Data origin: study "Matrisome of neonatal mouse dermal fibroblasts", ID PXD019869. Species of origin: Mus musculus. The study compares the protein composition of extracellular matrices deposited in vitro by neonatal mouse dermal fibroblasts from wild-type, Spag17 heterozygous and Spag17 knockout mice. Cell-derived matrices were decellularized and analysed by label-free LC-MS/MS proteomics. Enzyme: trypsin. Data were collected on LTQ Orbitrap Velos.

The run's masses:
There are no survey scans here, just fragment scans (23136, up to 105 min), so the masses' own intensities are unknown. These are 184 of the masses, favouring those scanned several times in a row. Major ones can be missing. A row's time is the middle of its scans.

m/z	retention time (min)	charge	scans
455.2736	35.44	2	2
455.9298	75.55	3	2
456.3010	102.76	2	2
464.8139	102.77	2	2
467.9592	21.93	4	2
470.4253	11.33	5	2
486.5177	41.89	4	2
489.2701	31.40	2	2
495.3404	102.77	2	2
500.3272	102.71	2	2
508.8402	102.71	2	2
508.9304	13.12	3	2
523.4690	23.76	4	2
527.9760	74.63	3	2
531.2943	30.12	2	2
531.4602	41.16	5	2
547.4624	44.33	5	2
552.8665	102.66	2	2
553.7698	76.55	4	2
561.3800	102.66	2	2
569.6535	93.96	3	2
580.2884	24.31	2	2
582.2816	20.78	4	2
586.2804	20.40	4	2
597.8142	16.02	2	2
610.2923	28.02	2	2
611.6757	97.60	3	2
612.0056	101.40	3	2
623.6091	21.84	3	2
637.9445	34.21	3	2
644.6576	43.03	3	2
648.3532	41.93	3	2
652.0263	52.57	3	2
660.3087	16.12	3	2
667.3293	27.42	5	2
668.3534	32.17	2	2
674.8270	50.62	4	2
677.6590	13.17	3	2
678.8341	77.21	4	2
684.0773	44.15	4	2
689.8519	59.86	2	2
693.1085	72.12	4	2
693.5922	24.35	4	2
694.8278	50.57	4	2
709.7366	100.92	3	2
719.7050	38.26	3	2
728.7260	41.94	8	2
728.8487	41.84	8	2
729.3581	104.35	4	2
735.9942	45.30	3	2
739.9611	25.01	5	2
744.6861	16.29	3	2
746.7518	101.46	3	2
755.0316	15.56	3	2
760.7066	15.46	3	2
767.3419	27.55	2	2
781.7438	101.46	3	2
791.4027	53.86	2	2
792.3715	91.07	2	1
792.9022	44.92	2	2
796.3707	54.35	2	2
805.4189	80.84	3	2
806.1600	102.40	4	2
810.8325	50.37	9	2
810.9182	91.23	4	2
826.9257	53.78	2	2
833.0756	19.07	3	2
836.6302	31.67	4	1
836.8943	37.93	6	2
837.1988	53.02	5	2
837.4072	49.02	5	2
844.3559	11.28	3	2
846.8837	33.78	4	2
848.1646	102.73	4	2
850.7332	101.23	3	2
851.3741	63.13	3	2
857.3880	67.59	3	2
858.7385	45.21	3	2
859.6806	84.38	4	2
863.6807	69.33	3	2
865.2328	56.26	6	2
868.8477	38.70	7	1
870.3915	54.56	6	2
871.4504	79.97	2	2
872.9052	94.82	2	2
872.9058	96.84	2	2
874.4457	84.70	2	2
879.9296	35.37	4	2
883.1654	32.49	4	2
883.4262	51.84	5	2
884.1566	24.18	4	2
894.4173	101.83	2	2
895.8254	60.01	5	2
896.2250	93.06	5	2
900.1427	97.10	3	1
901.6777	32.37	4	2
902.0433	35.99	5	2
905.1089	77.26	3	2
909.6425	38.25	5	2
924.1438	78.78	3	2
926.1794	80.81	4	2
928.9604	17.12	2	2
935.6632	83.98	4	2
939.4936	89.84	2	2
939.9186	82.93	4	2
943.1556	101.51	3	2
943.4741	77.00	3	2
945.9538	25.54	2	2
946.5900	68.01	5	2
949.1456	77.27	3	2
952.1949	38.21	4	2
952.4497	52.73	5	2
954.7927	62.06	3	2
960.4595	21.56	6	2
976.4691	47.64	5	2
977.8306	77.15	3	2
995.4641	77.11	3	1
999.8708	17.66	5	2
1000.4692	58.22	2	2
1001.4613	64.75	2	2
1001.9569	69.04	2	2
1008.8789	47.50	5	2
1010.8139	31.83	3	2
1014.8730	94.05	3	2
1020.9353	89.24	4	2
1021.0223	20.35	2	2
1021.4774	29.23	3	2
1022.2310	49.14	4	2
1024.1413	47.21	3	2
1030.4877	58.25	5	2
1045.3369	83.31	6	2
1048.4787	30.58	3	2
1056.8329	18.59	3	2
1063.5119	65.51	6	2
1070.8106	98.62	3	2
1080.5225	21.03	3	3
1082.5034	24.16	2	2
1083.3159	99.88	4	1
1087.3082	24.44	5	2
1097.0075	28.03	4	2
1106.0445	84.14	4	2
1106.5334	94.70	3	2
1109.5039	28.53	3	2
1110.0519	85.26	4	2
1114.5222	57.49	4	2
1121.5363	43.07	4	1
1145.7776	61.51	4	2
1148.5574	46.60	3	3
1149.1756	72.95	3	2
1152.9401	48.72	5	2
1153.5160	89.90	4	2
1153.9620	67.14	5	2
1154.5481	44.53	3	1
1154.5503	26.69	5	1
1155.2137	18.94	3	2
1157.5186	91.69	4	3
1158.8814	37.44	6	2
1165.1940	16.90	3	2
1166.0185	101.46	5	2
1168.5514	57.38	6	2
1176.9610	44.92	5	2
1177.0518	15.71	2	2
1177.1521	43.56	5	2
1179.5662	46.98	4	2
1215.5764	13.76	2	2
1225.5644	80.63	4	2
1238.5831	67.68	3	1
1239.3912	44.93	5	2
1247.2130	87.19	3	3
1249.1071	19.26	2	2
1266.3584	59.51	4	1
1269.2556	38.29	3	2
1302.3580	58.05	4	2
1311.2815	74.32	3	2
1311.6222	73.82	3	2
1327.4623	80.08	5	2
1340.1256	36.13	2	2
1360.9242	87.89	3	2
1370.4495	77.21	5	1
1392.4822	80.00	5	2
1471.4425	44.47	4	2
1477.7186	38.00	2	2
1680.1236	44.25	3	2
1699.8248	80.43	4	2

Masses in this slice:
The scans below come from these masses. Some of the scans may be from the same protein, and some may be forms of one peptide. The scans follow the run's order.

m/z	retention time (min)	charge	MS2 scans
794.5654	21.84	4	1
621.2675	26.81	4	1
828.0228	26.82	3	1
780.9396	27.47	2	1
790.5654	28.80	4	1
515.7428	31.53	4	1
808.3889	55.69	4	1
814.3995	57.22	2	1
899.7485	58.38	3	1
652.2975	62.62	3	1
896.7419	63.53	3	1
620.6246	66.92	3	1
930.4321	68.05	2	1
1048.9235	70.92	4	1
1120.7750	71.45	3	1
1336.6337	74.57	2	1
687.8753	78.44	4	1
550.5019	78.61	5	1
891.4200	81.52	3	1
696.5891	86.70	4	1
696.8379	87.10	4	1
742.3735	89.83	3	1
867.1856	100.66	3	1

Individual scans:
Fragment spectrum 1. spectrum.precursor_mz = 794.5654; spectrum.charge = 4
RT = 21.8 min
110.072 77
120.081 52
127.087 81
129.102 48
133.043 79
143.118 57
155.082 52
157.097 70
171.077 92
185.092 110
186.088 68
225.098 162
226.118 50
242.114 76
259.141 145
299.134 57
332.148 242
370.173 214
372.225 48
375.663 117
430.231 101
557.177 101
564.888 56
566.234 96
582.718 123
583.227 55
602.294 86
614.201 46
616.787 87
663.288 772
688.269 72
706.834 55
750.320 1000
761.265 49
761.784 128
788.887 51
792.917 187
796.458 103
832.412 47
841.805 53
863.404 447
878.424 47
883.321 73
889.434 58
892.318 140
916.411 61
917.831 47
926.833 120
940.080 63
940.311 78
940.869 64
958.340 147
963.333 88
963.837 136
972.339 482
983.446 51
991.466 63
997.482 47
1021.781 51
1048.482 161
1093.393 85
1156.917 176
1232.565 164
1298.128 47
Best candidate: HSC[Carbamidomethyl]GDGFC[Carbamidomethyl]SRPNM[Oxidation]C[Carbamidomethyl]TC[Carbamidomethyl]PSGQISPSC[Carbamidomethyl]GSR (99%)
Assigned peaks: 750.320 -> y7+ | 663.288 -> y6+ | 972.339 -> b16++ | 863.404 -> y8+ | 332.148 -> y6++ | 370.173 -> internal-PSGQ | 1156.917 -> b20++ | 1232.565 -> y12+ | 225.098 -> b2+ | 1048.482 -> y10+ | 892.318 -> b15++ | 963.837 -> b16-H2O++ M+1 | 761.784 -> b13++ | 582.718 -> b10++ | 375.663 -> y7++ | 185.092 -> internal-PS | 557.177 -> b5+ | 566.234 -> y5+ | 963.333 -> b16-H2O++ | 616.787 -> y12++ | 133.043 -> imm C(cam) | 110.072 -> imm H | 242.114 -> internal-PSG | 883.321 -> b15-H2O++ | 688.269 -> b12++ | 157.097 -> internal-PS-CO | 186.088 -> internal-GQ | 991.466 -> y9+ | 841.805 -> b14++ | 120.081 -> imm F | 761.265 -> b7+ | 614.201 -> b6+

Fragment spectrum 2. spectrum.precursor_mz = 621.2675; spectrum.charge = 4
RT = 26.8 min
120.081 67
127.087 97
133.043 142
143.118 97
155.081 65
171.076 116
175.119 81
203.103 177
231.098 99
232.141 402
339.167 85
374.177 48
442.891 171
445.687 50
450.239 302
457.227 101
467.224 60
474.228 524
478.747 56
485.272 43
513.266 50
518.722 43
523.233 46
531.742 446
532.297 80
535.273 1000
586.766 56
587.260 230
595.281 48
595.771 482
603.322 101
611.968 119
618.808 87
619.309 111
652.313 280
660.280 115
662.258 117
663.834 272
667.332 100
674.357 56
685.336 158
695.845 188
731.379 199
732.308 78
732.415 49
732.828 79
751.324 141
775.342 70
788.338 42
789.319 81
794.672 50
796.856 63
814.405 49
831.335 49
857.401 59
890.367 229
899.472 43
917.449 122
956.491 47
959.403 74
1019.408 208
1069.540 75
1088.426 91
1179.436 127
Best candidate: TEC[Carbamidomethyl]RDIDEC[Carbamidomethyl]LQN[Deamidated]GRIC[Carbamidomethyl]NN[Deamidated]GR (95%)
Assigned peaks: 474.228 -> y8++ | 595.771 -> y10++ | 531.742 -> y9++ | 232.141 -> y2+ | 652.313 -> y11++ | 587.260 -> y10-NH3++ | 890.367 -> b7+ | 1019.408 -> b8+ | 203.103 -> a2+ | 133.043 -> imm C(cam) | 751.324 -> y18+++ | 1179.436 -> b9+ | 662.258 -> b5+ | 231.098 -> b2+ | 175.119 -> y1+ | 775.342 -> b6+ | 796.856 -> y13++ | 445.687 -> b7++ | 523.233 -> y9-NH3++ | 788.338 -> y13-NH3++

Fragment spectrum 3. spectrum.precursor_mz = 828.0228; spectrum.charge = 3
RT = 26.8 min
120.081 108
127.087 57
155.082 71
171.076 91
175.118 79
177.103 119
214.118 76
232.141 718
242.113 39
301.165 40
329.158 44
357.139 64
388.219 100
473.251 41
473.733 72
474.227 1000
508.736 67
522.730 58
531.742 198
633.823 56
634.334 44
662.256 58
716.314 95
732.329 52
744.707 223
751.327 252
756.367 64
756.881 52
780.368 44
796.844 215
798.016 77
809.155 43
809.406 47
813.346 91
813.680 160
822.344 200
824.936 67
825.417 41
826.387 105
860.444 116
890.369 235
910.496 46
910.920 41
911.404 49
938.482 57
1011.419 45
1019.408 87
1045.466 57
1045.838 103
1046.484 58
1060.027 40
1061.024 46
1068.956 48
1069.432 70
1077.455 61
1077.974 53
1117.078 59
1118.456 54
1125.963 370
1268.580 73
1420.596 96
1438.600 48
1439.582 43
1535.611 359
The same neutral mass as scan 2, in a different charge state and at about the same time. Recurring here: scan 2's b7+, b8+, y1+, y2+, y8++, y9++, y13++ and y18+++.
Best candidate: TEC[Carbamidomethyl]RDIDEC[Carbamidomethyl]LQN[Deamidated]GRIC[Carbamidomethyl]NN[Deamidated]GR (90%)
Assigned peaks: 474.227 -> y8++ | 232.141 -> y2+ | 1125.963 -> b18++ | 1535.611 -> b12+ | 751.327 -> y18+++ | 890.369 -> b7+ | 796.844 -> y13++ | 822.344 -> precursor-NH3+++ | 531.742 -> y9++ | 1420.596 -> b11+ | 1019.408 -> b8+ | 175.118 -> y1+ | 662.256 -> b5+ | 732.329 -> y12++ | 1011.419 -> b16++ | 329.158 -> y3-H2O+

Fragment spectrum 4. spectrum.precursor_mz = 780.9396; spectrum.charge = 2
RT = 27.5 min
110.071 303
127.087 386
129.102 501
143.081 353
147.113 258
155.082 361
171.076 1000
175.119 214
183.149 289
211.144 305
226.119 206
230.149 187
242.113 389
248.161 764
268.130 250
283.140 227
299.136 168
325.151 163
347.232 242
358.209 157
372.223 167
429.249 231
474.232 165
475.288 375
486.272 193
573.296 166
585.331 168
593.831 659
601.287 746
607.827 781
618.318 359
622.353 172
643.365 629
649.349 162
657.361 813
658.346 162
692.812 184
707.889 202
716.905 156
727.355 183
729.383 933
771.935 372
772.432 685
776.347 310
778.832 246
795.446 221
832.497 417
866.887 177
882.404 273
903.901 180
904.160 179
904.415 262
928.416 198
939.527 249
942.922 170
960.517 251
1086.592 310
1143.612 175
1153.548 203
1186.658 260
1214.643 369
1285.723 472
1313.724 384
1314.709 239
Best candidate: RGQC[Carbamidomethyl]VKPLFGAVTK (99%)
Assigned peaks: 729.383 -> b6+ | 657.361 -> b12++ | 607.827 -> b11++ | 248.161 -> y2+ | 601.287 -> b5+ | 772.432 -> precursor-NH3++ | 129.102 -> y1-H2O+ | 1285.723 -> a12+ | 832.497 -> y8+ | 1313.724 -> b12+ | 475.288 -> y5+ | 771.935 -> precursor-H2O++ | 1214.643 -> b11+ | 1086.592 -> b9+ | 211.144 -> internal-PL | 183.149 -> internal-PL-CO | 1186.658 -> a11+ | 147.113 -> y1+ | 939.527 -> b8+ | 347.232 -> y3+ | 707.889 -> b13++ | 486.272 -> internal-PLFGA | 230.149 -> y2-H2O+ | 1143.612 -> b10+ | 622.353 -> y6+ | 573.296 -> a5+

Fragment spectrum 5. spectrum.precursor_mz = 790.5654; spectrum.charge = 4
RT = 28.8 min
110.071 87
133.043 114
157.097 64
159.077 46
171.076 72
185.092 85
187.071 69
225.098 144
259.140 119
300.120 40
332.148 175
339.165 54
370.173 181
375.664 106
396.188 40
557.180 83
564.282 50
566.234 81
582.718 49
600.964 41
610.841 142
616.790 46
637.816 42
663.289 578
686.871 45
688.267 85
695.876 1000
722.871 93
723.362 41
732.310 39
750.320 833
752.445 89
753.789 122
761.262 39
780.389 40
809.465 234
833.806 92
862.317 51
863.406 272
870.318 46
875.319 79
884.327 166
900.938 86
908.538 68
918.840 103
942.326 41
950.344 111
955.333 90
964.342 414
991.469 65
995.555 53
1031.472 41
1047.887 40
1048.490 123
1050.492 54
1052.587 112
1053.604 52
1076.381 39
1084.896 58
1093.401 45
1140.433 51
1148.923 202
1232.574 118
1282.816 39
Compared with scan 1, this peptide measures about 16.00 Da lighter. The peaks in common include scan 1's y6++, y7+, y7++, y8+, y9+, y10+, y12+ and y12++. Moved by the same mass, divided by the ion's charge: that scan's b13++ to 753.789, b14++ to 833.806, b15++ to 884.327, b16++ to 964.342, b20++ to 1148.923.
Best candidate: HSC[Carbamidomethyl]GDGFC[Carbamidomethyl]SRPNMC[Carbamidomethyl]TC[Carbamidomethyl]PSGQISPSC[Carbamidomethyl]GSR (99%)
Assigned peaks: 750.320 -> y7+ | 663.289 -> y6+ | 964.342 -> b16++ | 863.406 -> y8+ | 1148.923 -> b20++ | 370.173 -> internal-PSGQ | 332.148 -> y6++ | 884.327 -> b15++ | 225.098 -> b2+ | 1048.490 -> y10+ | 753.789 -> b13++ | 1232.574 -> y12+ | 133.043 -> imm C(cam) | 375.664 -> y7++ | 833.806 -> b14++ | 955.333 -> b16-H2O++ | 110.071 -> imm H | 688.267 -> b12++ | 185.092 -> internal-PS | 557.180 -> b5+ | 566.234 -> y5+ | 875.319 -> b15-H2O++ | 991.469 -> y9+ | 157.097 -> internal-PS-CO | 1084.896 -> b19++ | 582.718 -> b10++ | 616.790 -> y12++ | 1076.381 -> b19-NH3++ | 732.310 -> y7-H2O+ | 761.262 -> b7+

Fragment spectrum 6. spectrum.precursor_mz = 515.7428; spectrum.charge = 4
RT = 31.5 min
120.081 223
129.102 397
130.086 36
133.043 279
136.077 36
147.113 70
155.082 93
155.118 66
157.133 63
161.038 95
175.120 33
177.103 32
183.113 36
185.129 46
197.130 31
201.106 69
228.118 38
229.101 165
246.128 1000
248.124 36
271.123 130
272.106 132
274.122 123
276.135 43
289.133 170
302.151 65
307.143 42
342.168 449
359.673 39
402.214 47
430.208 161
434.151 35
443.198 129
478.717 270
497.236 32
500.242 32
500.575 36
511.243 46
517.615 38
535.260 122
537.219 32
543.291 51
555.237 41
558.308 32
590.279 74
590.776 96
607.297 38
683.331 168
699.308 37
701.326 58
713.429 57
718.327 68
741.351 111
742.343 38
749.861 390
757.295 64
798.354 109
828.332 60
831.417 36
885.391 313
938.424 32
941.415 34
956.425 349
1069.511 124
Best candidate: C[Carbamidomethyl]IC[Carbamidomethyl]KPGFQLASDGRYC[Carbamidomethyl]K (99%)
Assigned peaks: 246.128 -> a2+ | 342.168 -> y5++ | 129.102 -> y1-H2O+ | 749.861 -> y13++ | 956.425 -> y8+ | 885.391 -> y7+ | 133.043 -> a1+ | 478.717 -> y8++ | 120.081 -> imm F | 289.133 -> y2-H2O+ | 683.331 -> y5+ | 430.208 -> internal-PGFQ | 443.198 -> y7++ | 1069.511 -> y9+ | 274.122 -> b2+ | 535.260 -> y9++ | 741.351 -> y13-NH3++ | 798.354 -> y6+ | 590.776 -> y10-NH3++ | 155.082 -> internal-PG | 590.279 -> y10-H2O++ | 147.113 -> y1+ | 302.151 -> internal-PGF | 157.133 -> internal-LA-CO | 701.326 -> y12++ | 543.291 -> internal-PGFQL | 402.214 -> internal-IC[Carbamidomethyl]K | 185.129 -> internal-LA | 511.243 -> precursor-H2O++++ | 276.135 -> internal-FQ | 307.143 -> y2+ | 136.077 -> imm Y | 500.575 -> y13+++ M+1 | 130.086 -> y1-NH3+ | 434.151 -> b3+ | 938.424 -> y8-H2O+ | 500.242 -> y13+++

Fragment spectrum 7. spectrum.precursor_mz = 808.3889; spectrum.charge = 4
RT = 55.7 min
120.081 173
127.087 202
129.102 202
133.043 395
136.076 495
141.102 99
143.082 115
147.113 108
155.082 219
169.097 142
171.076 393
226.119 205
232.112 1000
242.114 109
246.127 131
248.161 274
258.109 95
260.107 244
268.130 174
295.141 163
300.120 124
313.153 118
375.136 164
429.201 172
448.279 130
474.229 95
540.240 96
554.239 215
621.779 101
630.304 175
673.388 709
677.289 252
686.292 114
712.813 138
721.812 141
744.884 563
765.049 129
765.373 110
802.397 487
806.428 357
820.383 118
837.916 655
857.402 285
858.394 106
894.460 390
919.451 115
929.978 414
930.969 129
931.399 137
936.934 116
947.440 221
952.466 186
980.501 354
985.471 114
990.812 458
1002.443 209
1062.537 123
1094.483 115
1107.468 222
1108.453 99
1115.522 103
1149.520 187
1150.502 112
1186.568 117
Best candidate: C[Carbamidomethyl]VDVRPGYC[Carbamidomethyl]YTALAN[Deamidated]GRC[Carbamidomethyl]SNQLPQSITK as its M+1 isotope (90%)
Assigned peaks: 232.112 -> a2+ | 673.388 -> y6+ | 837.916 -> y15++ | 744.884 -> y13++ | 136.076 -> imm Y | 802.397 -> y14++ | 990.812 -> y26+++ | 929.978 -> y17++ | 133.043 -> a1+ | 894.460 -> y16++ | 980.501 -> y18++ | 248.161 -> y2+ | 677.289 -> b11-H2O++ | 260.107 -> b2+ | 1107.468 -> b9+ | 947.440 -> b8+ | 155.082 -> internal-PG | 554.239 -> b9++ | 226.119 -> internal-PQ | 127.087 -> internal-PG-CO | 129.102 -> y1-H2O+ | 952.466 -> y25+++ | 630.304 -> b5+ | 375.136 -> b3+ | 295.141 -> internal-PQS-H2O | 721.812 -> b12++ | 712.813 -> b12-H2O++ | 448.279 -> y4+ | 313.153 -> internal-PQS | 919.451 -> y24+++ | 686.292 -> b11++ | 147.113 -> y1+ | 474.229 -> b8++

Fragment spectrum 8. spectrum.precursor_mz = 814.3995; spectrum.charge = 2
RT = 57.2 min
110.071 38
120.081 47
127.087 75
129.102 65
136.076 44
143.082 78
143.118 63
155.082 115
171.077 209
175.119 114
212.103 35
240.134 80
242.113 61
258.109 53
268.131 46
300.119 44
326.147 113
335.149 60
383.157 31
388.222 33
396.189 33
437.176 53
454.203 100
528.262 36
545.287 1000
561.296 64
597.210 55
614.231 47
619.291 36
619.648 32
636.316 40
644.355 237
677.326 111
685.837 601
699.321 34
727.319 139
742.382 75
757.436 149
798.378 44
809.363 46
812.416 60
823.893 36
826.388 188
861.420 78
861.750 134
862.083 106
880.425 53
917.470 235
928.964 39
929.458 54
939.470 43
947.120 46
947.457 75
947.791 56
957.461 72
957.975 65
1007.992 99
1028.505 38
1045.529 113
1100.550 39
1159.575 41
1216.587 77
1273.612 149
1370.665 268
Best candidate: [Carbamyl]-TLPGGNQC[Carbamidomethyl]IVPIC[Carbamidomethyl]R (85%)
Assigned peaks: 545.287 -> y4+ | 685.837 -> y12++ | 1370.665 -> y12+ | 644.355 -> y5+ | 917.470 -> y7+ | 1273.612 -> y11+ | 757.436 -> y6+ | 155.082 -> internal-PG | 175.119 -> y1+ | 1045.529 -> y8+ | 326.147 -> internal-PGGN | 677.326 -> y12-NH3++ | 454.203 -> internal-PGGNQ | 240.134 -> b2-H2O+ | 1216.587 -> y10+ | 742.382 -> y13++ | 127.087 -> internal-PG-CO | 335.149 -> y2+ | 614.231 -> internal-PGGNQC[Carbamidomethyl] | 1159.575 -> y9+ | 1028.505 -> y8-NH3+ | 528.262 -> y4-NH3+ | 212.103 -> internal-PGG

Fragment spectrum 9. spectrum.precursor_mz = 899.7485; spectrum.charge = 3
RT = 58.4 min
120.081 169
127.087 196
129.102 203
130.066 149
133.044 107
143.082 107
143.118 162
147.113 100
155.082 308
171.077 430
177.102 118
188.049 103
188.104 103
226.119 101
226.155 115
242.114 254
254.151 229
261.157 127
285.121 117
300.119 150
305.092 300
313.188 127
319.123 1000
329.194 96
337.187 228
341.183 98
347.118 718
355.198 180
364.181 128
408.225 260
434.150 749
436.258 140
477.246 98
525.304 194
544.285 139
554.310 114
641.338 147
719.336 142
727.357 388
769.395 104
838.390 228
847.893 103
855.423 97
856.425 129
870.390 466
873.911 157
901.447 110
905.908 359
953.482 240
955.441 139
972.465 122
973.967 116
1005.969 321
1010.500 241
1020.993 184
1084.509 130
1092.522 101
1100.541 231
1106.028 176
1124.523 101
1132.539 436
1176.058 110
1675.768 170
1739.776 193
Best candidate: C[Carbamidomethyl]WSPGVTVAPEM[Oxidation]C[Carbamidomethyl]PIRSTEDFNK (90%)
Assigned peaks: 319.123 -> a2+ | 434.150 -> b3+ | 347.118 -> b2+ | 870.390 -> y14++ | 1132.539 -> y20++ | 905.908 -> y15++ | 1005.969 -> y17++ | 155.082 -> internal-PG | 408.225 -> y3+ | 242.114 -> internal-SPG | 1100.541 -> y20-CH4SO++ | 254.151 -> internal-PGV | 838.390 -> y14-CH4SO++ | 129.102 -> y1-H2O+ | 127.087 -> internal-PG-CO | 525.304 -> internal-PGVTVA | 1739.776 -> y14+ | 355.198 -> internal-PGVT | 1675.768 -> y14-CH4SO+ | 120.081 -> imm F | 873.911 -> y15-CH4SO++ | 955.441 -> y16++ | 261.157 -> y2+ | 973.967 -> y17-CH4SO++ | 1176.058 -> y21++ | 133.044 -> a1+ | 147.113 -> y1+ | 341.183 -> internal-SPGV

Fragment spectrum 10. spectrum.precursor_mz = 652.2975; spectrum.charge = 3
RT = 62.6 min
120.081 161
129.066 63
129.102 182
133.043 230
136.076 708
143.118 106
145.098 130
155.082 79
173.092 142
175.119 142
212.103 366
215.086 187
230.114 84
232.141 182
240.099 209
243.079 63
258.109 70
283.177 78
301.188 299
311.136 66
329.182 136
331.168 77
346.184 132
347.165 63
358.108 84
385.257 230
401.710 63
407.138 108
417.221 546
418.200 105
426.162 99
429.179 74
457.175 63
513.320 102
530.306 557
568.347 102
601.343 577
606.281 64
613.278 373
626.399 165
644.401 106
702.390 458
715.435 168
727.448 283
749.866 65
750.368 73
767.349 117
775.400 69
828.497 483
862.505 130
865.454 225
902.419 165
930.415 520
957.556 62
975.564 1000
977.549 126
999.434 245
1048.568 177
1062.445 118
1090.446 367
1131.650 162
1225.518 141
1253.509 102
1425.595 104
Best candidate: C[Pyro-carbamidomethyl]VDVRPGYC[Carbamidomethyl]YTALANGR (75%)
Assigned peaks: 136.076 -> imm Y | 601.343 -> y6+ | 530.306 -> y5+ | 417.221 -> y4+ | 930.415 -> b8+ | 702.390 -> y7+ | 613.278 -> b5+ | 1090.446 -> b9+ | 133.043 -> imm C(cam) | 865.454 -> y8+ | 215.086 -> a2+ | 232.141 -> y2+ | 902.419 -> a8+ | 173.092 -> internal-TA | 175.119 -> y1+ | 1225.518 -> a10+ | 346.184 -> y3+ | 145.098 -> internal-TA-CO | 1062.445 -> a9+ | 767.349 -> b7+ | 1425.595 -> b12+ | 1253.509 -> b10+ | 358.108 -> b3+ | 155.082 -> internal-PG | 429.179 -> a4+ | 750.368 -> y13++ M+1 | 749.866 -> y13++ | 243.079 -> b2+ | 457.175 -> b4+

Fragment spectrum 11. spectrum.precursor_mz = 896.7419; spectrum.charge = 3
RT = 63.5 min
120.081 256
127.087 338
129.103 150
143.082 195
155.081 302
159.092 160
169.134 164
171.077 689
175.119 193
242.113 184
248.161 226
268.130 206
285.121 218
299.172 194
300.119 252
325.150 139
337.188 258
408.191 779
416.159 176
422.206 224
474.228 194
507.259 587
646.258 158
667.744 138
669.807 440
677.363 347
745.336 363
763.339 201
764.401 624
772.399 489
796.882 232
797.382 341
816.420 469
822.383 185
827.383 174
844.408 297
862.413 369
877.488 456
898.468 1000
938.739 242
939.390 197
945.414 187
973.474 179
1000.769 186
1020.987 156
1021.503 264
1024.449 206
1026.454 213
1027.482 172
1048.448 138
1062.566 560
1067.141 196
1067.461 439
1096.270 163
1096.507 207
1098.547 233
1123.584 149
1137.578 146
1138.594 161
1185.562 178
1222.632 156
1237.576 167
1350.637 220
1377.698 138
Best candidate: TGPC[Carbamidomethyl]FTVVSNQM[Oxidation]C[Carbamidomethyl]QGQLSGIVC[Carbamidomethyl]TK (90%)
Assigned peaks: 408.191 -> y3+ | 764.401 -> y7+ | 507.259 -> y4+ | 1062.566 -> y10+ | 877.488 -> y8+ | 862.413 -> b8+ | 745.336 -> b7-H2O+ | 677.363 -> y6+ | 844.408 -> b8-H2O+ | 120.081 -> imm F | 248.161 -> y2+ | 1350.637 -> y12+ | 763.339 -> b7+ | 299.172 -> internal-GQL | 416.159 -> b4+ | 646.258 -> b6-H2O+ | 129.103 -> y1-H2O+

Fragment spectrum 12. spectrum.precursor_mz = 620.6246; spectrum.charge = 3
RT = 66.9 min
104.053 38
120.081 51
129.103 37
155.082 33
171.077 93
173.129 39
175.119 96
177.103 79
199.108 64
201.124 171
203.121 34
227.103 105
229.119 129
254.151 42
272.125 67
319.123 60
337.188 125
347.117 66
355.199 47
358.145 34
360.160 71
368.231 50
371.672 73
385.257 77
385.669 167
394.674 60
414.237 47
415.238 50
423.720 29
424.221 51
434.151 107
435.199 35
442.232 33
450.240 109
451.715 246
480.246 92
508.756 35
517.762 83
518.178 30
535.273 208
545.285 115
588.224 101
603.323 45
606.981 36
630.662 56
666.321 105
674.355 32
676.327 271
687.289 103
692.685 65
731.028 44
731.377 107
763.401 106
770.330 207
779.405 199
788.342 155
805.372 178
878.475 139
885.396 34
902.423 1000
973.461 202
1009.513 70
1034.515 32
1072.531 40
Compared with scan 9, this peptide measures about 837.37 Da lighter. Shared peaks include that scan's b2+ and b3+. Shifted by that mass, divided by the ion's charge: that scan's y14+ to 902.423 (y7+ here), y14++ to 451.715 (y7++ here).
Best candidate: C[Carbamidomethyl]WSPGVTVAPEMC[Carbamidomethyl]PIR (99%)
Assigned peaks: 902.423 -> y7+ | 676.327 -> y5+ | 451.715 -> y7++ | 770.330 -> b7-H2O+ | 973.461 -> y8+ | 805.372 -> y6+ | 201.124 -> internal-VT | 788.342 -> b7+ | 545.285 -> y4+ | 434.151 -> b3+ | 227.103 -> internal-PE | 687.289 -> b6+ | 588.224 -> b5+ | 175.119 -> y1+ | 385.257 -> y3+ | 347.117 -> b2+ | 199.108 -> internal-PE-CO | 319.123 -> a2+ | 394.674 -> y6-NH3++ | 368.231 -> y3-NH3+ | 355.199 -> internal-PGVT | 254.151 -> internal-PGV | 1072.531 -> y9+ | 173.129 -> internal-VT-CO | 104.053 -> imm M | 885.396 -> y7-NH3+ | 358.145 -> internal-PEM | 155.082 -> internal-PG | 518.178 -> internal-PEMC[Carbamidomethyl]

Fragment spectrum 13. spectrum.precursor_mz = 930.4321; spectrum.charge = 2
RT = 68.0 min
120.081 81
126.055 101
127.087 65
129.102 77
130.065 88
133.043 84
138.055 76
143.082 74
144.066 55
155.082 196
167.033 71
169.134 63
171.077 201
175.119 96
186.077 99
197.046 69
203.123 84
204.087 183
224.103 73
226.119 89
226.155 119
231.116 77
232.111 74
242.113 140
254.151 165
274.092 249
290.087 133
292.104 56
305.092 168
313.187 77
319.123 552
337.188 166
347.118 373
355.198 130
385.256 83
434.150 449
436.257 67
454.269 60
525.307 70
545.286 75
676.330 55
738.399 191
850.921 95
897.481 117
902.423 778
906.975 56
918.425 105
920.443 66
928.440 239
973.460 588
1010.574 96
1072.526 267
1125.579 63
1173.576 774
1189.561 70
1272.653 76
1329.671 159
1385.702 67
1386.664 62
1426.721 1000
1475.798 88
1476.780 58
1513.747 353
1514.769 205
The same neutral mass as scan 12, in a different charge state. Recurring here: that scan's b3+, y1+, y3+, y4+, y5+, y7+, y8+ and y9+.
Best candidate: C[Carbamidomethyl]WSPGVTVAPEMC[Carbamidomethyl]PIR (99%)
Assigned peaks: 1426.721 -> y13+ | 902.423 -> y7+ | 1173.576 -> y10+ | 973.460 -> y8+ | 319.123 -> a2+ | 434.150 -> b3+ | 347.118 -> b2+ | 1513.747 -> y14+ | 1072.526 -> y9+ | 155.082 -> internal-PG | 254.151 -> internal-PGV | 1329.671 -> y12+ | 242.113 -> internal-SPG | 355.198 -> internal-PGVT | 175.119 -> y1+ | 133.043 -> a1+ | 385.256 -> y3+ | 1272.653 -> y11+ | 545.286 -> y4+ | 224.103 -> internal-SPG-H2O | 525.307 -> internal-PGVTVA | 127.087 -> internal-PG-CO | 454.269 -> internal-PGVTV | 676.330 -> y5+

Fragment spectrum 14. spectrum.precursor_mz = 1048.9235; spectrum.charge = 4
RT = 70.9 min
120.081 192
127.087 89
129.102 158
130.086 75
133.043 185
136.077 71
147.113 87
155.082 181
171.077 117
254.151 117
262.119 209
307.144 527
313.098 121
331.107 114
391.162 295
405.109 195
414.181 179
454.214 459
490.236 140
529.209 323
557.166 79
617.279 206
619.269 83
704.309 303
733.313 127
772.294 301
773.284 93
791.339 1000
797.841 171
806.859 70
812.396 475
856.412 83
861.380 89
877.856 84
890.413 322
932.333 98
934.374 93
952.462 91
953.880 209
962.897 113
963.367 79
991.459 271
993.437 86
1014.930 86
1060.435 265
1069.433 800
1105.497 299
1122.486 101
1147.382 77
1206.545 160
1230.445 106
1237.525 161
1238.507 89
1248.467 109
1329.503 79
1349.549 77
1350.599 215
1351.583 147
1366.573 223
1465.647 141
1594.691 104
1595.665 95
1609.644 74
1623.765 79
Best candidate: FNEVSQKC[Carbamidomethyl]EDIDEC[Carbamidomethyl]STIPGVC[Carbamidomethyl]DGGEC[Carbamidomethyl]TNTVSSYFC[Carbamidomethyl]K (90%)
Assigned peaks: 791.339 -> y6+ | 1069.433 -> y19++ | 307.144 -> y2+ | 454.214 -> y3+ | 529.209 -> internal-PGVC[Carbamidomethyl]D | 890.413 -> y7+ | 704.309 -> y5+ | 1105.497 -> y9+ | 391.162 -> b3+ | 991.459 -> y8+ | 1060.435 -> y19-H2O++ | 1366.573 -> y11+ | 1350.599 -> b11+ | 262.119 -> b2+ | 617.279 -> y4+ | 405.109 -> internal-C[Carbamidomethyl]ED | 120.081 -> imm F | 133.043 -> imm C(cam) | 155.082 -> internal-PG | 414.181 -> internal-PGVC[Carbamidomethyl] | 797.841 -> b13++ | 1237.525 -> b10+ | 1206.545 -> y10+ | 129.102 -> y1-H2O+ | 1465.647 -> b12+ | 490.236 -> b4+ | 733.313 -> b12++ | 254.151 -> internal-PGV | 962.897 -> b16-H2O++ | 1594.691 -> b13+ | 1122.486 -> b9+ | 127.087 -> internal-PG-CO | 147.113 -> y1+ | 993.437 -> b8+ | 877.856 -> b14++ | 619.269 -> b10++ | 963.367 -> b16-NH3++ | 1349.549 -> b24++ | 130.086 -> y1-NH3+ | 1609.644 -> y14+ | 136.077 -> imm Y

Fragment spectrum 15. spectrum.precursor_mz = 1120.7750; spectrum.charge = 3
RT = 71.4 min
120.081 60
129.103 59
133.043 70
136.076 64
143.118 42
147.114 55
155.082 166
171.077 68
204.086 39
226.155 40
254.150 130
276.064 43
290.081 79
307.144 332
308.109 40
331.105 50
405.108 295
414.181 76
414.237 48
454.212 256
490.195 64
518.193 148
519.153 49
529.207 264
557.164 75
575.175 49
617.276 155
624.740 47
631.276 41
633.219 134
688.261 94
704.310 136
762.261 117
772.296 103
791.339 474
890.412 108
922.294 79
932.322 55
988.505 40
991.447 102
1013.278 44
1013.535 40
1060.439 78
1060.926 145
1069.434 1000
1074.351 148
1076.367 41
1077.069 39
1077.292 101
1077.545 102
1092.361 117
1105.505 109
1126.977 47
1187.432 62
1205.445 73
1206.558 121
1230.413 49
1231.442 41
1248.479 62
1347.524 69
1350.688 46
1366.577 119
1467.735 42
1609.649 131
Relative to scan 14, the neutral mass is about 832.36 Da lighter. Shared peaks include scan 14's y6+, y7+, y8+, y9+, y10+, y11+, y14+ and y19++.
Best candidate: C[Carbamidomethyl]EDIDEC[Carbamidomethyl]STIPGVC[Carbamidomethyl]DGGEC[Carbamidomethyl]TNTVSSYFC[Carbamidomethyl]K (99%)
Assigned peaks: 1069.434 -> y19++ | 791.339 -> y6+ | 307.144 -> y2+ | 405.108 -> b3+ | 529.207 -> internal-PGVC[Carbamidomethyl]D | 454.212 -> y3+ | 155.082 -> internal-PG | 617.276 -> y4+ | 518.193 -> b4+ | 1060.926 -> y19-NH3++ | 704.310 -> y5+ | 633.219 -> b5+ | 1609.649 -> y14+ | 254.150 -> internal-PGV | 1206.558 -> y10+ | 1366.577 -> y11+ | 762.261 -> b6+ | 1092.361 -> b9-H2O+ | 1105.505 -> y9+ | 890.412 -> y7+ | 991.447 -> y8+ | 290.081 -> b2+ | 922.294 -> b7+ | 1060.439 -> y19-H2O++ | 414.181 -> internal-PGVC[Carbamidomethyl] | 1205.445 -> b10-H2O+ | 133.043 -> a1+ | 136.076 -> imm Y | 490.195 -> a4+ | 120.081 -> imm F | 129.103 -> y1-H2O+ | 147.114 -> y1+ | 276.064 -> internal-C[Carbamidomethyl]D | 308.109 -> internal-FC[Carbamidomethyl]

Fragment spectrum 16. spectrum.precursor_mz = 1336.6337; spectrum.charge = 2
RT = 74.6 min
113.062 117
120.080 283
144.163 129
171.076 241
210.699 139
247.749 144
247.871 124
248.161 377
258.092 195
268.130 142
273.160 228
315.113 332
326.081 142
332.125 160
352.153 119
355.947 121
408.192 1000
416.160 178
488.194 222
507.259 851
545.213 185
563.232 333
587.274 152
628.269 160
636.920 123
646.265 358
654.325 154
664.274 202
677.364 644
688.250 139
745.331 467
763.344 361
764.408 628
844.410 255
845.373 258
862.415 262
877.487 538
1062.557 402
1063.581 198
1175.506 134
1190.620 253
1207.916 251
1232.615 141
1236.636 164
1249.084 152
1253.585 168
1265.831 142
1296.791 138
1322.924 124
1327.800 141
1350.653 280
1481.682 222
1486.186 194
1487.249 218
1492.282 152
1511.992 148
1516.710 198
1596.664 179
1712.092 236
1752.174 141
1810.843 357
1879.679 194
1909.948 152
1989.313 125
Relative to scan 11, the neutral mass is about 15.95 Da lighter. Recurring here: that scan's y2+, y3+, y4+, y6+, y7+, y8+, y10+ and y12+.
Best candidate: TGPC[Carbamidomethyl]FTVVSNQMC[Carbamidomethyl]QGQLSGIVC[Carbamidomethyl]TK (90%)
Assigned peaks: 408.192 -> y3+ | 507.259 -> y4+ | 677.364 -> y6+ | 764.408 -> y7+ | 877.487 -> y8+ | 745.331 -> b7-H2O+ | 1062.557 -> y10+ | 248.161 -> y2+ | 763.344 -> b7+ | 646.265 -> b6-H2O+ | 1810.843 -> y16+ | 563.232 -> b5+ | 315.113 -> internal-GPC[Carbamidomethyl] | 120.080 -> imm F | 1350.653 -> y12+ | 862.415 -> b8+ | 844.410 -> b8-H2O+ | 1190.620 -> y11+ | 1481.682 -> y13+ | 664.274 -> b6+ | 258.092 -> internal-PC[Carbamidomethyl] | 545.213 -> b5-H2O+ | 416.160 -> b4+ | 1249.084 -> y22-NH3++

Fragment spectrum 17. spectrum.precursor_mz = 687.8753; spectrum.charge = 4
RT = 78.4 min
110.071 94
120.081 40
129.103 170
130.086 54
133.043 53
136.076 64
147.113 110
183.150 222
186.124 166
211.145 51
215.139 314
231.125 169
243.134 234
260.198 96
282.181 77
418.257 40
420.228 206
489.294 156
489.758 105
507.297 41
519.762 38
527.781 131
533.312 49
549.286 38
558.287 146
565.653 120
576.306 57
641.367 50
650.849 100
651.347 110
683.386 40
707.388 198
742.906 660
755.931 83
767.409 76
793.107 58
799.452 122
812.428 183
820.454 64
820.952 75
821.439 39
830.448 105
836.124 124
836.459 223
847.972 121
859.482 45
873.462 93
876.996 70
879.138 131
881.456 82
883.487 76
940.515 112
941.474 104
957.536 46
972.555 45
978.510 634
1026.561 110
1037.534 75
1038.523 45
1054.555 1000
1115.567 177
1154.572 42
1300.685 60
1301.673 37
Best candidate: IEEIRLEGNPIALGKHPNSFIC[Carbamidomethyl]LK (99%)
Assigned peaks: 1054.555 -> b9+ | 742.906 -> y13++ | 978.510 -> y8+ | 215.139 -> a2+ | 243.134 -> b2+ | 836.459 -> y22+++ M+1 | 183.150 -> internal-PI-CO | 420.228 -> y3+ | 707.388 -> y12++ | 1115.567 -> y9+ | 129.103 -> y1-H2O+ | 186.124 -> internal-GK | 558.287 -> y9++ | 879.138 -> y23+++ | 527.781 -> b9++ | 836.124 -> y22+++ | 799.452 -> y14++ | 847.972 -> y15++ | 565.653 -> y15+++ | 940.515 -> b8+ | 147.113 -> y1+ | 651.347 -> y11++ M+1 | 1026.561 -> b19-NH3++ | 830.448 -> b22+++ | 489.758 -> y8++ | 650.849 -> y11++ | 260.198 -> y2+ | 110.071 -> imm H | 881.456 -> y7+ | 282.181 -> internal-PIA | 767.409 -> y6+ | 883.487 -> b7+ | 1037.534 -> b9-NH3+ | 876.996 -> b16-H2O++ | 1300.685 -> y11+ | 793.107 -> y21+++ | 576.306 -> b10++ | 130.086 -> y1-NH3+ | 133.043 -> imm C(cam) | 211.145 -> internal-PI | 641.367 -> b5+ | 533.312 -> y4+ | 120.081 -> imm F | 549.286 -> y9-H2O++

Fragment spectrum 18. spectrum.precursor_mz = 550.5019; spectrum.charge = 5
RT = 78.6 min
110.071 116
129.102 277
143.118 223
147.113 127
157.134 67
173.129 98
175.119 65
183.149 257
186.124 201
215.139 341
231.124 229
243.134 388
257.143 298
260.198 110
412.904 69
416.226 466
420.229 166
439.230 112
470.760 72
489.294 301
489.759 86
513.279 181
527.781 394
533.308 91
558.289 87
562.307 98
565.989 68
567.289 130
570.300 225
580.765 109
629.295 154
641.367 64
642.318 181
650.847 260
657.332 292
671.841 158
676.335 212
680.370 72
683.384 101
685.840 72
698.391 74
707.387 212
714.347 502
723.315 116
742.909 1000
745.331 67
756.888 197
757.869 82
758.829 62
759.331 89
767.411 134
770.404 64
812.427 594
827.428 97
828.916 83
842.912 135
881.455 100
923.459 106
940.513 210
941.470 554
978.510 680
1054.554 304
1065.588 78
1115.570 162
The same neutral mass as scan 17, at another charge and at about the same time. Shared peaks include scan 17's y7+, y8+, y8++, y9+, y9++, y11++, y12++ and y13++.
Best candidate: IEEIRLEGNPIALGKHPNSFIC[Carbamidomethyl]LK (99%)
Assigned peaks: 742.909 -> y13++ | 978.510 -> y8+ | 527.781 -> b9++ | 243.134 -> b2+ | 215.139 -> a2+ | 1054.554 -> b9+ | 129.102 -> y1-H2O+ | 650.847 -> y11++ | 707.387 -> y12++ | 940.513 -> b8+ | 186.124 -> internal-GK | 420.229 -> y3+ | 1115.570 -> y9+ | 767.411 -> y6+ | 147.113 -> y1+ | 110.071 -> imm H | 260.198 -> y2+ | 881.455 -> y7+ | 533.308 -> y4+ | 558.289 -> y9++ | 489.759 -> y8++ | 470.760 -> b8++ | 641.367 -> b5+

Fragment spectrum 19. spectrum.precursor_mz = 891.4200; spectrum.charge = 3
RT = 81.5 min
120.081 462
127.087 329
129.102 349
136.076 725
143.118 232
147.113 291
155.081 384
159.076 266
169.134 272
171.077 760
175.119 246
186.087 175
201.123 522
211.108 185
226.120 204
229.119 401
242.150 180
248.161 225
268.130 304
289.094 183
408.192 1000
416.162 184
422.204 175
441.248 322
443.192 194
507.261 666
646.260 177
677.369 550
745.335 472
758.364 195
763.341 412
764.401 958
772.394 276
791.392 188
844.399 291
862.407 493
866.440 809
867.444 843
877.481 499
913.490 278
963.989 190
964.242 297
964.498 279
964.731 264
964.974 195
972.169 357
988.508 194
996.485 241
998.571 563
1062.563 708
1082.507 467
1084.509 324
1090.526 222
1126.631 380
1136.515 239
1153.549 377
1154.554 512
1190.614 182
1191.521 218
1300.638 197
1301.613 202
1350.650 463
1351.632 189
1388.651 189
Same neutral mass as scan 16, in a different charge state, but 7 min later. The peaks in common include scan 16's y3+, y4+, y6+, y7+, y8+, y10+, y11+ and y12+.
Best candidate: TGPC[Carbamidomethyl]FTVVSNQMC[Carbamidomethyl]QGQLSGIVC[Carbamidomethyl]TK (99%)
Assigned peaks: 408.192 -> y3+ | 764.401 -> y7+ | 1062.563 -> y10+ | 507.261 -> y4+ | 677.369 -> y6+ | 877.481 -> y8+ | 862.407 -> b8+ | 745.335 -> b7-H2O+ | 1350.650 -> y12+ | 120.081 -> imm F | 763.341 -> b7+ | 129.102 -> y1-H2O+ | 147.113 -> y1+ | 844.399 -> b8-H2O+ | 159.076 -> b2+ | 996.485 -> y18-NH3++ | 248.161 -> y2+ | 988.508 -> y9-NH3+ | 416.162 -> b4+ | 1190.614 -> y11+ | 646.260 -> b6-H2O+

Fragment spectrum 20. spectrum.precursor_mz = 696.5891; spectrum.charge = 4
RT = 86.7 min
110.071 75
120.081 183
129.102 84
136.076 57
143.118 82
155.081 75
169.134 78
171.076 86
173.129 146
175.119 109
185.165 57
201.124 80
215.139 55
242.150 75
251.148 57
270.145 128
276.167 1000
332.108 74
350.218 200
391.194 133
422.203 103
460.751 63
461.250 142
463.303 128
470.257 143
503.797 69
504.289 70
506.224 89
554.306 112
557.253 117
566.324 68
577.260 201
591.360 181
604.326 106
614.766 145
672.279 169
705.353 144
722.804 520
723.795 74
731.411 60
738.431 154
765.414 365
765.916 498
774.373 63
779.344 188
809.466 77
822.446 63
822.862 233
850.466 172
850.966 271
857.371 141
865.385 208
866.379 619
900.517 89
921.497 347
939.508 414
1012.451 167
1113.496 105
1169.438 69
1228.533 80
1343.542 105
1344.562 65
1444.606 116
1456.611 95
Best candidate: VIHLQFNSISSLTDDTFC[Carbamidomethyl]KAN[Deamidated]DTR (99%)
Assigned peaks: 276.167 -> y2+ | 866.379 -> y15++ | 722.804 -> y12++ | 939.508 -> b8+ | 921.497 -> b8-H2O+ | 822.862 -> y14++ | 865.385 -> y7+ | 577.260 -> y5+ | 350.218 -> b3+ | 779.344 -> y13++ | 120.081 -> imm F | 591.360 -> b5+ | 672.279 -> y11++ | 1012.451 -> y8+ | 738.431 -> b6+ | 173.129 -> internal-SI-CO | 614.766 -> y10++ | 705.353 -> y6+ | 470.257 -> b8++ | 461.250 -> b8-H2O++ | 857.371 -> y15-H2O++ | 391.194 -> y3+ | 463.303 -> b4+ | 557.253 -> y9++ | 1444.606 -> y12+ | 175.119 -> y1+ | 1113.496 -> y9+ | 1343.542 -> y11+ | 506.224 -> y4+ | 201.124 -> internal-SI | 1228.533 -> y10+ | 242.150 -> internal-LQ | 110.071 -> imm H | 332.108 -> internal-TDD | 251.148 -> internal-IH | 185.165 -> a2+ | 215.139 -> internal-LT

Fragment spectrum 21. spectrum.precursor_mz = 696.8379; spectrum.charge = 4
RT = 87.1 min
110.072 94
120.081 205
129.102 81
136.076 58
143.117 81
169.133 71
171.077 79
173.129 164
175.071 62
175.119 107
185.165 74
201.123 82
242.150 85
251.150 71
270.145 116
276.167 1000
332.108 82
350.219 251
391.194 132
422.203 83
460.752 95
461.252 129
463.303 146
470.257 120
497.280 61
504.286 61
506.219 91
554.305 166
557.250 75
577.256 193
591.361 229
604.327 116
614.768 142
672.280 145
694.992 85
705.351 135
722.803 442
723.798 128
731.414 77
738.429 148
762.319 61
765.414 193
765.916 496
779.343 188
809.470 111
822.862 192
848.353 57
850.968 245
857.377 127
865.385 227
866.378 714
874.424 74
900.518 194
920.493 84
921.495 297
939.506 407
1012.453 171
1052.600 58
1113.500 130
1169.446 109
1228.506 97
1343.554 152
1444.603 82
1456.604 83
Best candidate: VIHLQFNSISSLTDDTFC[Carbamidomethyl]KAN[Deamidated]DTR as its M+1 isotope (90%)
Assigned peaks: 276.167 -> y2+ | 866.378 -> y15++ | 722.803 -> y12++ | 939.506 -> b8+ | 921.495 -> b8-H2O+ | 350.219 -> b3+ | 591.361 -> b5+ | 865.385 -> y7+ | 120.081 -> imm F | 577.256 -> y5+ | 822.862 -> y14++ | 779.343 -> y13++ | 1012.453 -> y8+ | 173.129 -> internal-SI-CO | 1343.554 -> y11+ | 738.429 -> b6+ | 463.303 -> b4+ | 672.280 -> y11++ | 614.768 -> y10++ | 705.351 -> y6+ | 391.194 -> y3+ | 1113.500 -> y9+ | 461.252 -> b8-H2O++ | 857.377 -> y15-H2O++ | 470.257 -> b8++ | 175.119 -> y1+ | 110.072 -> imm H | 506.219 -> y4+ | 242.150 -> internal-LQ | 1444.603 -> y12+ | 201.123 -> internal-SI | 332.108 -> internal-TDD | 557.250 -> y9++ | 185.165 -> a2+ | 251.150 -> internal-IH | 175.071 -> internal-SS | 848.353 -> y7-NH3+

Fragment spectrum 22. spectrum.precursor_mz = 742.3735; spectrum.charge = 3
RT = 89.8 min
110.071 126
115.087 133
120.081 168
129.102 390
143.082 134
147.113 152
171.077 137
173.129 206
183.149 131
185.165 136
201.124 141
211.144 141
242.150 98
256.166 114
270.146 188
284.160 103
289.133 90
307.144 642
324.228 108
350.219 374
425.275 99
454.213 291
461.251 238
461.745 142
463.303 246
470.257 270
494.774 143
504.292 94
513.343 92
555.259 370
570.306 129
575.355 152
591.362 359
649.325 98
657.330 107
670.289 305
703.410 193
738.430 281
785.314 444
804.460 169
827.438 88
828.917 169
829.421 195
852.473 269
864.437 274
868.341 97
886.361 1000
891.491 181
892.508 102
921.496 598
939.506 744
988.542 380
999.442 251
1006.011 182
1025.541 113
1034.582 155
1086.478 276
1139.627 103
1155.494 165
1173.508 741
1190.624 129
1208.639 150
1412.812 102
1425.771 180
Compared with scan 20, this peptide measures about 558.23 Da lighter. Shared peaks include scan 20's b3+, b4+, b5+, b6+, b8+ and b8++. Shifted by that mass: that scan's y8+ to 454.213 (y3+ here), y9+ to 555.259 (y4+ here), y10+ to 670.289 (y5+ here), y11+ to 785.314 (y6+ here), y12+ to 886.361 (y7+ here).
Best candidate: VIHLQFNSISSLTDDTFC[Carbamidomethyl]K (99%)
Assigned peaks: 886.361 -> y7+ | 939.506 -> b8+ | 1173.508 -> y10+ | 307.144 -> y2+ | 921.496 -> b8-H2O+ | 785.314 -> y6+ | 129.102 -> y1-H2O+ | 350.219 -> b3+ | 555.259 -> y4+ | 591.362 -> b5+ | 670.289 -> y5+ | 454.213 -> y3+ | 738.430 -> b6+ | 1086.478 -> y9+ | 470.257 -> b8++ | 852.473 -> b7+ | 999.442 -> y8+ | 463.303 -> b4+ | 461.251 -> b8-H2O++ | 173.129 -> internal-SI-CO | 120.081 -> imm F | 1155.494 -> y10-H2O+ | 1034.582 -> b9-H2O+ | 147.113 -> y1+ | 1208.639 -> b11-H2O+ | 461.745 -> b8-NH3++ | 201.124 -> internal-SI | 185.165 -> a2+ | 110.071 -> imm H | 1139.627 -> b10+ | 242.150 -> internal-LQ | 289.133 -> y2-H2O+

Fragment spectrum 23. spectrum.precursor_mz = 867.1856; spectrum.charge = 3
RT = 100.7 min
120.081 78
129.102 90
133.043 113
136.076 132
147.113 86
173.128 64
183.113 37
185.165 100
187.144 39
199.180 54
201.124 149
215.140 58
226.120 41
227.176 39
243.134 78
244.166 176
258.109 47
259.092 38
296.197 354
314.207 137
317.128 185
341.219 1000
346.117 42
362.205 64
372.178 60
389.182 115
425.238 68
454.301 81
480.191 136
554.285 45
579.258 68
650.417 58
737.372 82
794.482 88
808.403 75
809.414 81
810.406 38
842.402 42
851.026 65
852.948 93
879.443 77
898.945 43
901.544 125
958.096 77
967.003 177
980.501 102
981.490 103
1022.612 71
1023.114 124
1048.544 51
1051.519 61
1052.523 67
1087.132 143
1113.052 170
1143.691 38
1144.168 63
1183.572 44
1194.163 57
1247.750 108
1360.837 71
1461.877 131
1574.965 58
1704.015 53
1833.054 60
Best candidate: LSLLEELTLAENQLLRLPVLPPK (99%)
Assigned peaks: 341.219 -> y3+ | 296.197 -> b3-H2O+ | 244.166 -> y2+ | 201.124 -> b2+ | 1087.132 -> y19++ | 314.207 -> b3+ | 901.544 -> y16++ | 1023.114 -> y18++ M+1 | 129.102 -> y1-H2O+ | 794.482 -> y14++ | 147.113 -> y1+ | 454.301 -> y4+ | 243.134 -> internal-LE | 958.096 -> y17++ | 1022.612 -> y18++ | 851.026 -> y15++ | 173.128 -> a2+ | 372.178 -> internal-LEE | 650.417 -> y6+ | 215.140 -> internal-LT | 199.180 -> internal-LL-CO | 227.176 -> internal-LL | 187.144 -> internal-LT-CO | 259.092 -> internal-EE | 183.113 -> b2-H2O+

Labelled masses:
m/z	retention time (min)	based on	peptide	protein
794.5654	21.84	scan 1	HSC[Carbamidomethyl]GDGFC[Carbamidomethyl]SRPNM[Oxidation]C[Carbamidomethyl]TC[Carbamidomethyl]PSGQISPSC[Carbamidomethyl]GSR	Fbn1
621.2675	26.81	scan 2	TEC[Carbamidomethyl]RDIDEC[Carbamidomethyl]LQN[Deamidated]GRIC[Carbamidomethyl]NN[Deamidated]GR	Fbn1
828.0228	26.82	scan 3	TEC[Carbamidomethyl]RDIDEC[Carbamidomethyl]LQN[Deamidated]GRIC[Carbamidomethyl]NN[Deamidated]GR	Fbn1
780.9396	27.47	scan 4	RGQC[Carbamidomethyl]VKPLFGAVTK	Fbn1
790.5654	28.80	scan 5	HSC[Carbamidomethyl]GDGFC[Carbamidomethyl]SRPNMC[Carbamidomethyl]TC[Carbamidomethyl]PSGQISPSC[Carbamidomethyl]GSR	Fbn1
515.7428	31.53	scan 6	C[Carbamidomethyl]IC[Carbamidomethyl]KPGFQLASDGRYC[Carbamidomethyl]K	Fbn1
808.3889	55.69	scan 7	C[Carbamidomethyl]VDVRPGYC[Carbamidomethyl]YTALAN[Deamidated]GRC[Carbamidomethyl]SNQLPQSITK as its M+1 isotope	Fbn1
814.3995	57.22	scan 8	[Carbamyl]-TLPGGNQC[Carbamidomethyl]IVPIC[Carbamidomethyl]R	Fbn1 (or a close relative)
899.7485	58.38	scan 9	C[Carbamidomethyl]WSPGVTVAPEM[Oxidation]C[Carbamidomethyl]PIRSTEDFNK	Fbn1
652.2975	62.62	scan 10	C[Pyro-carbamidomethyl]VDVRPGYC[Carbamidomethyl]YTALANGR (uncertain)	Fbn1, if the peptide is right
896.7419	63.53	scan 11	TGPC[Carbamidomethyl]FTVVSNQM[Oxidation]C[Carbamidomethyl]QGQLSGIVC[Carbamidomethyl]TK	Fbn1
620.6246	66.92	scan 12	C[Carbamidomethyl]WSPGVTVAPEMC[Carbamidomethyl]PIR	Fbn1
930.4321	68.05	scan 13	C[Carbamidomethyl]WSPGVTVAPEMC[Carbamidomethyl]PIR	Fbn1
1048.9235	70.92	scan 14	FNEVSQKC[Carbamidomethyl]EDIDEC[Carbamidomethyl]STIPGVC[Carbamidomethyl]DGGEC[Carbamidomethyl]TNTVSSYFC[Carbamidomethyl]K	Fbn1
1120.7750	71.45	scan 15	C[Carbamidomethyl]EDIDEC[Carbamidomethyl]STIPGVC[Carbamidomethyl]DGGEC[Carbamidomethyl]TNTVSSYFC[Carbamidomethyl]K	Fbn1
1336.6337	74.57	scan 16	TGPC[Carbamidomethyl]FTVVSNQMC[Carbamidomethyl]QGQLSGIVC[Carbamidomethyl]TK	Fbn1
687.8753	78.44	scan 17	IEEIRLEGNPIALGKHPNSFIC[Carbamidomethyl]LK	Ogn
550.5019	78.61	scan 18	IEEIRLEGNPIALGKHPNSFIC[Carbamidomethyl]LK	Ogn
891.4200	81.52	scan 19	TGPC[Carbamidomethyl]FTVVSNQMC[Carbamidomethyl]QGQLSGIVC[Carbamidomethyl]TK	Fbn1
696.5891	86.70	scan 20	VIHLQFNSISSLTDDTFC[Carbamidomethyl]KAN[Deamidated]DTR	Ogn
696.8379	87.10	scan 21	VIHLQFNSISSLTDDTFC[Carbamidomethyl]KAN[Deamidated]DTR as its M+1 isotope	Ogn
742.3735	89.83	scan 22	VIHLQFNSISSLTDDTFC[Carbamidomethyl]K	Ogn
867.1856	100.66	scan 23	LSLLEELTLAENQLLRLPVLPPK	Ogn

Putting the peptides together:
- Scans 1, 2, 3, 4, 5, 6, 7, 8, 9, 11, 12, 13, 14, 15, 16 and 19: 11 peptides of Fibrillin-1 (Fbn1, Q61554). These scans cover residues 73-114, 183-206, 279-314, 328-355, 365-387, 528-547, 598-614 and 669-682 of its 2873 residues. 1 of the peptides could also come from a close relative. Scan 10 may belong here too.
- Scans 17, 18, 20, 21, 22 and 23: 4 peptides of Mimecan (Ogn, Q62000). These scans cover residues 166-188, 238-261 and 267-290 of its 298 residues.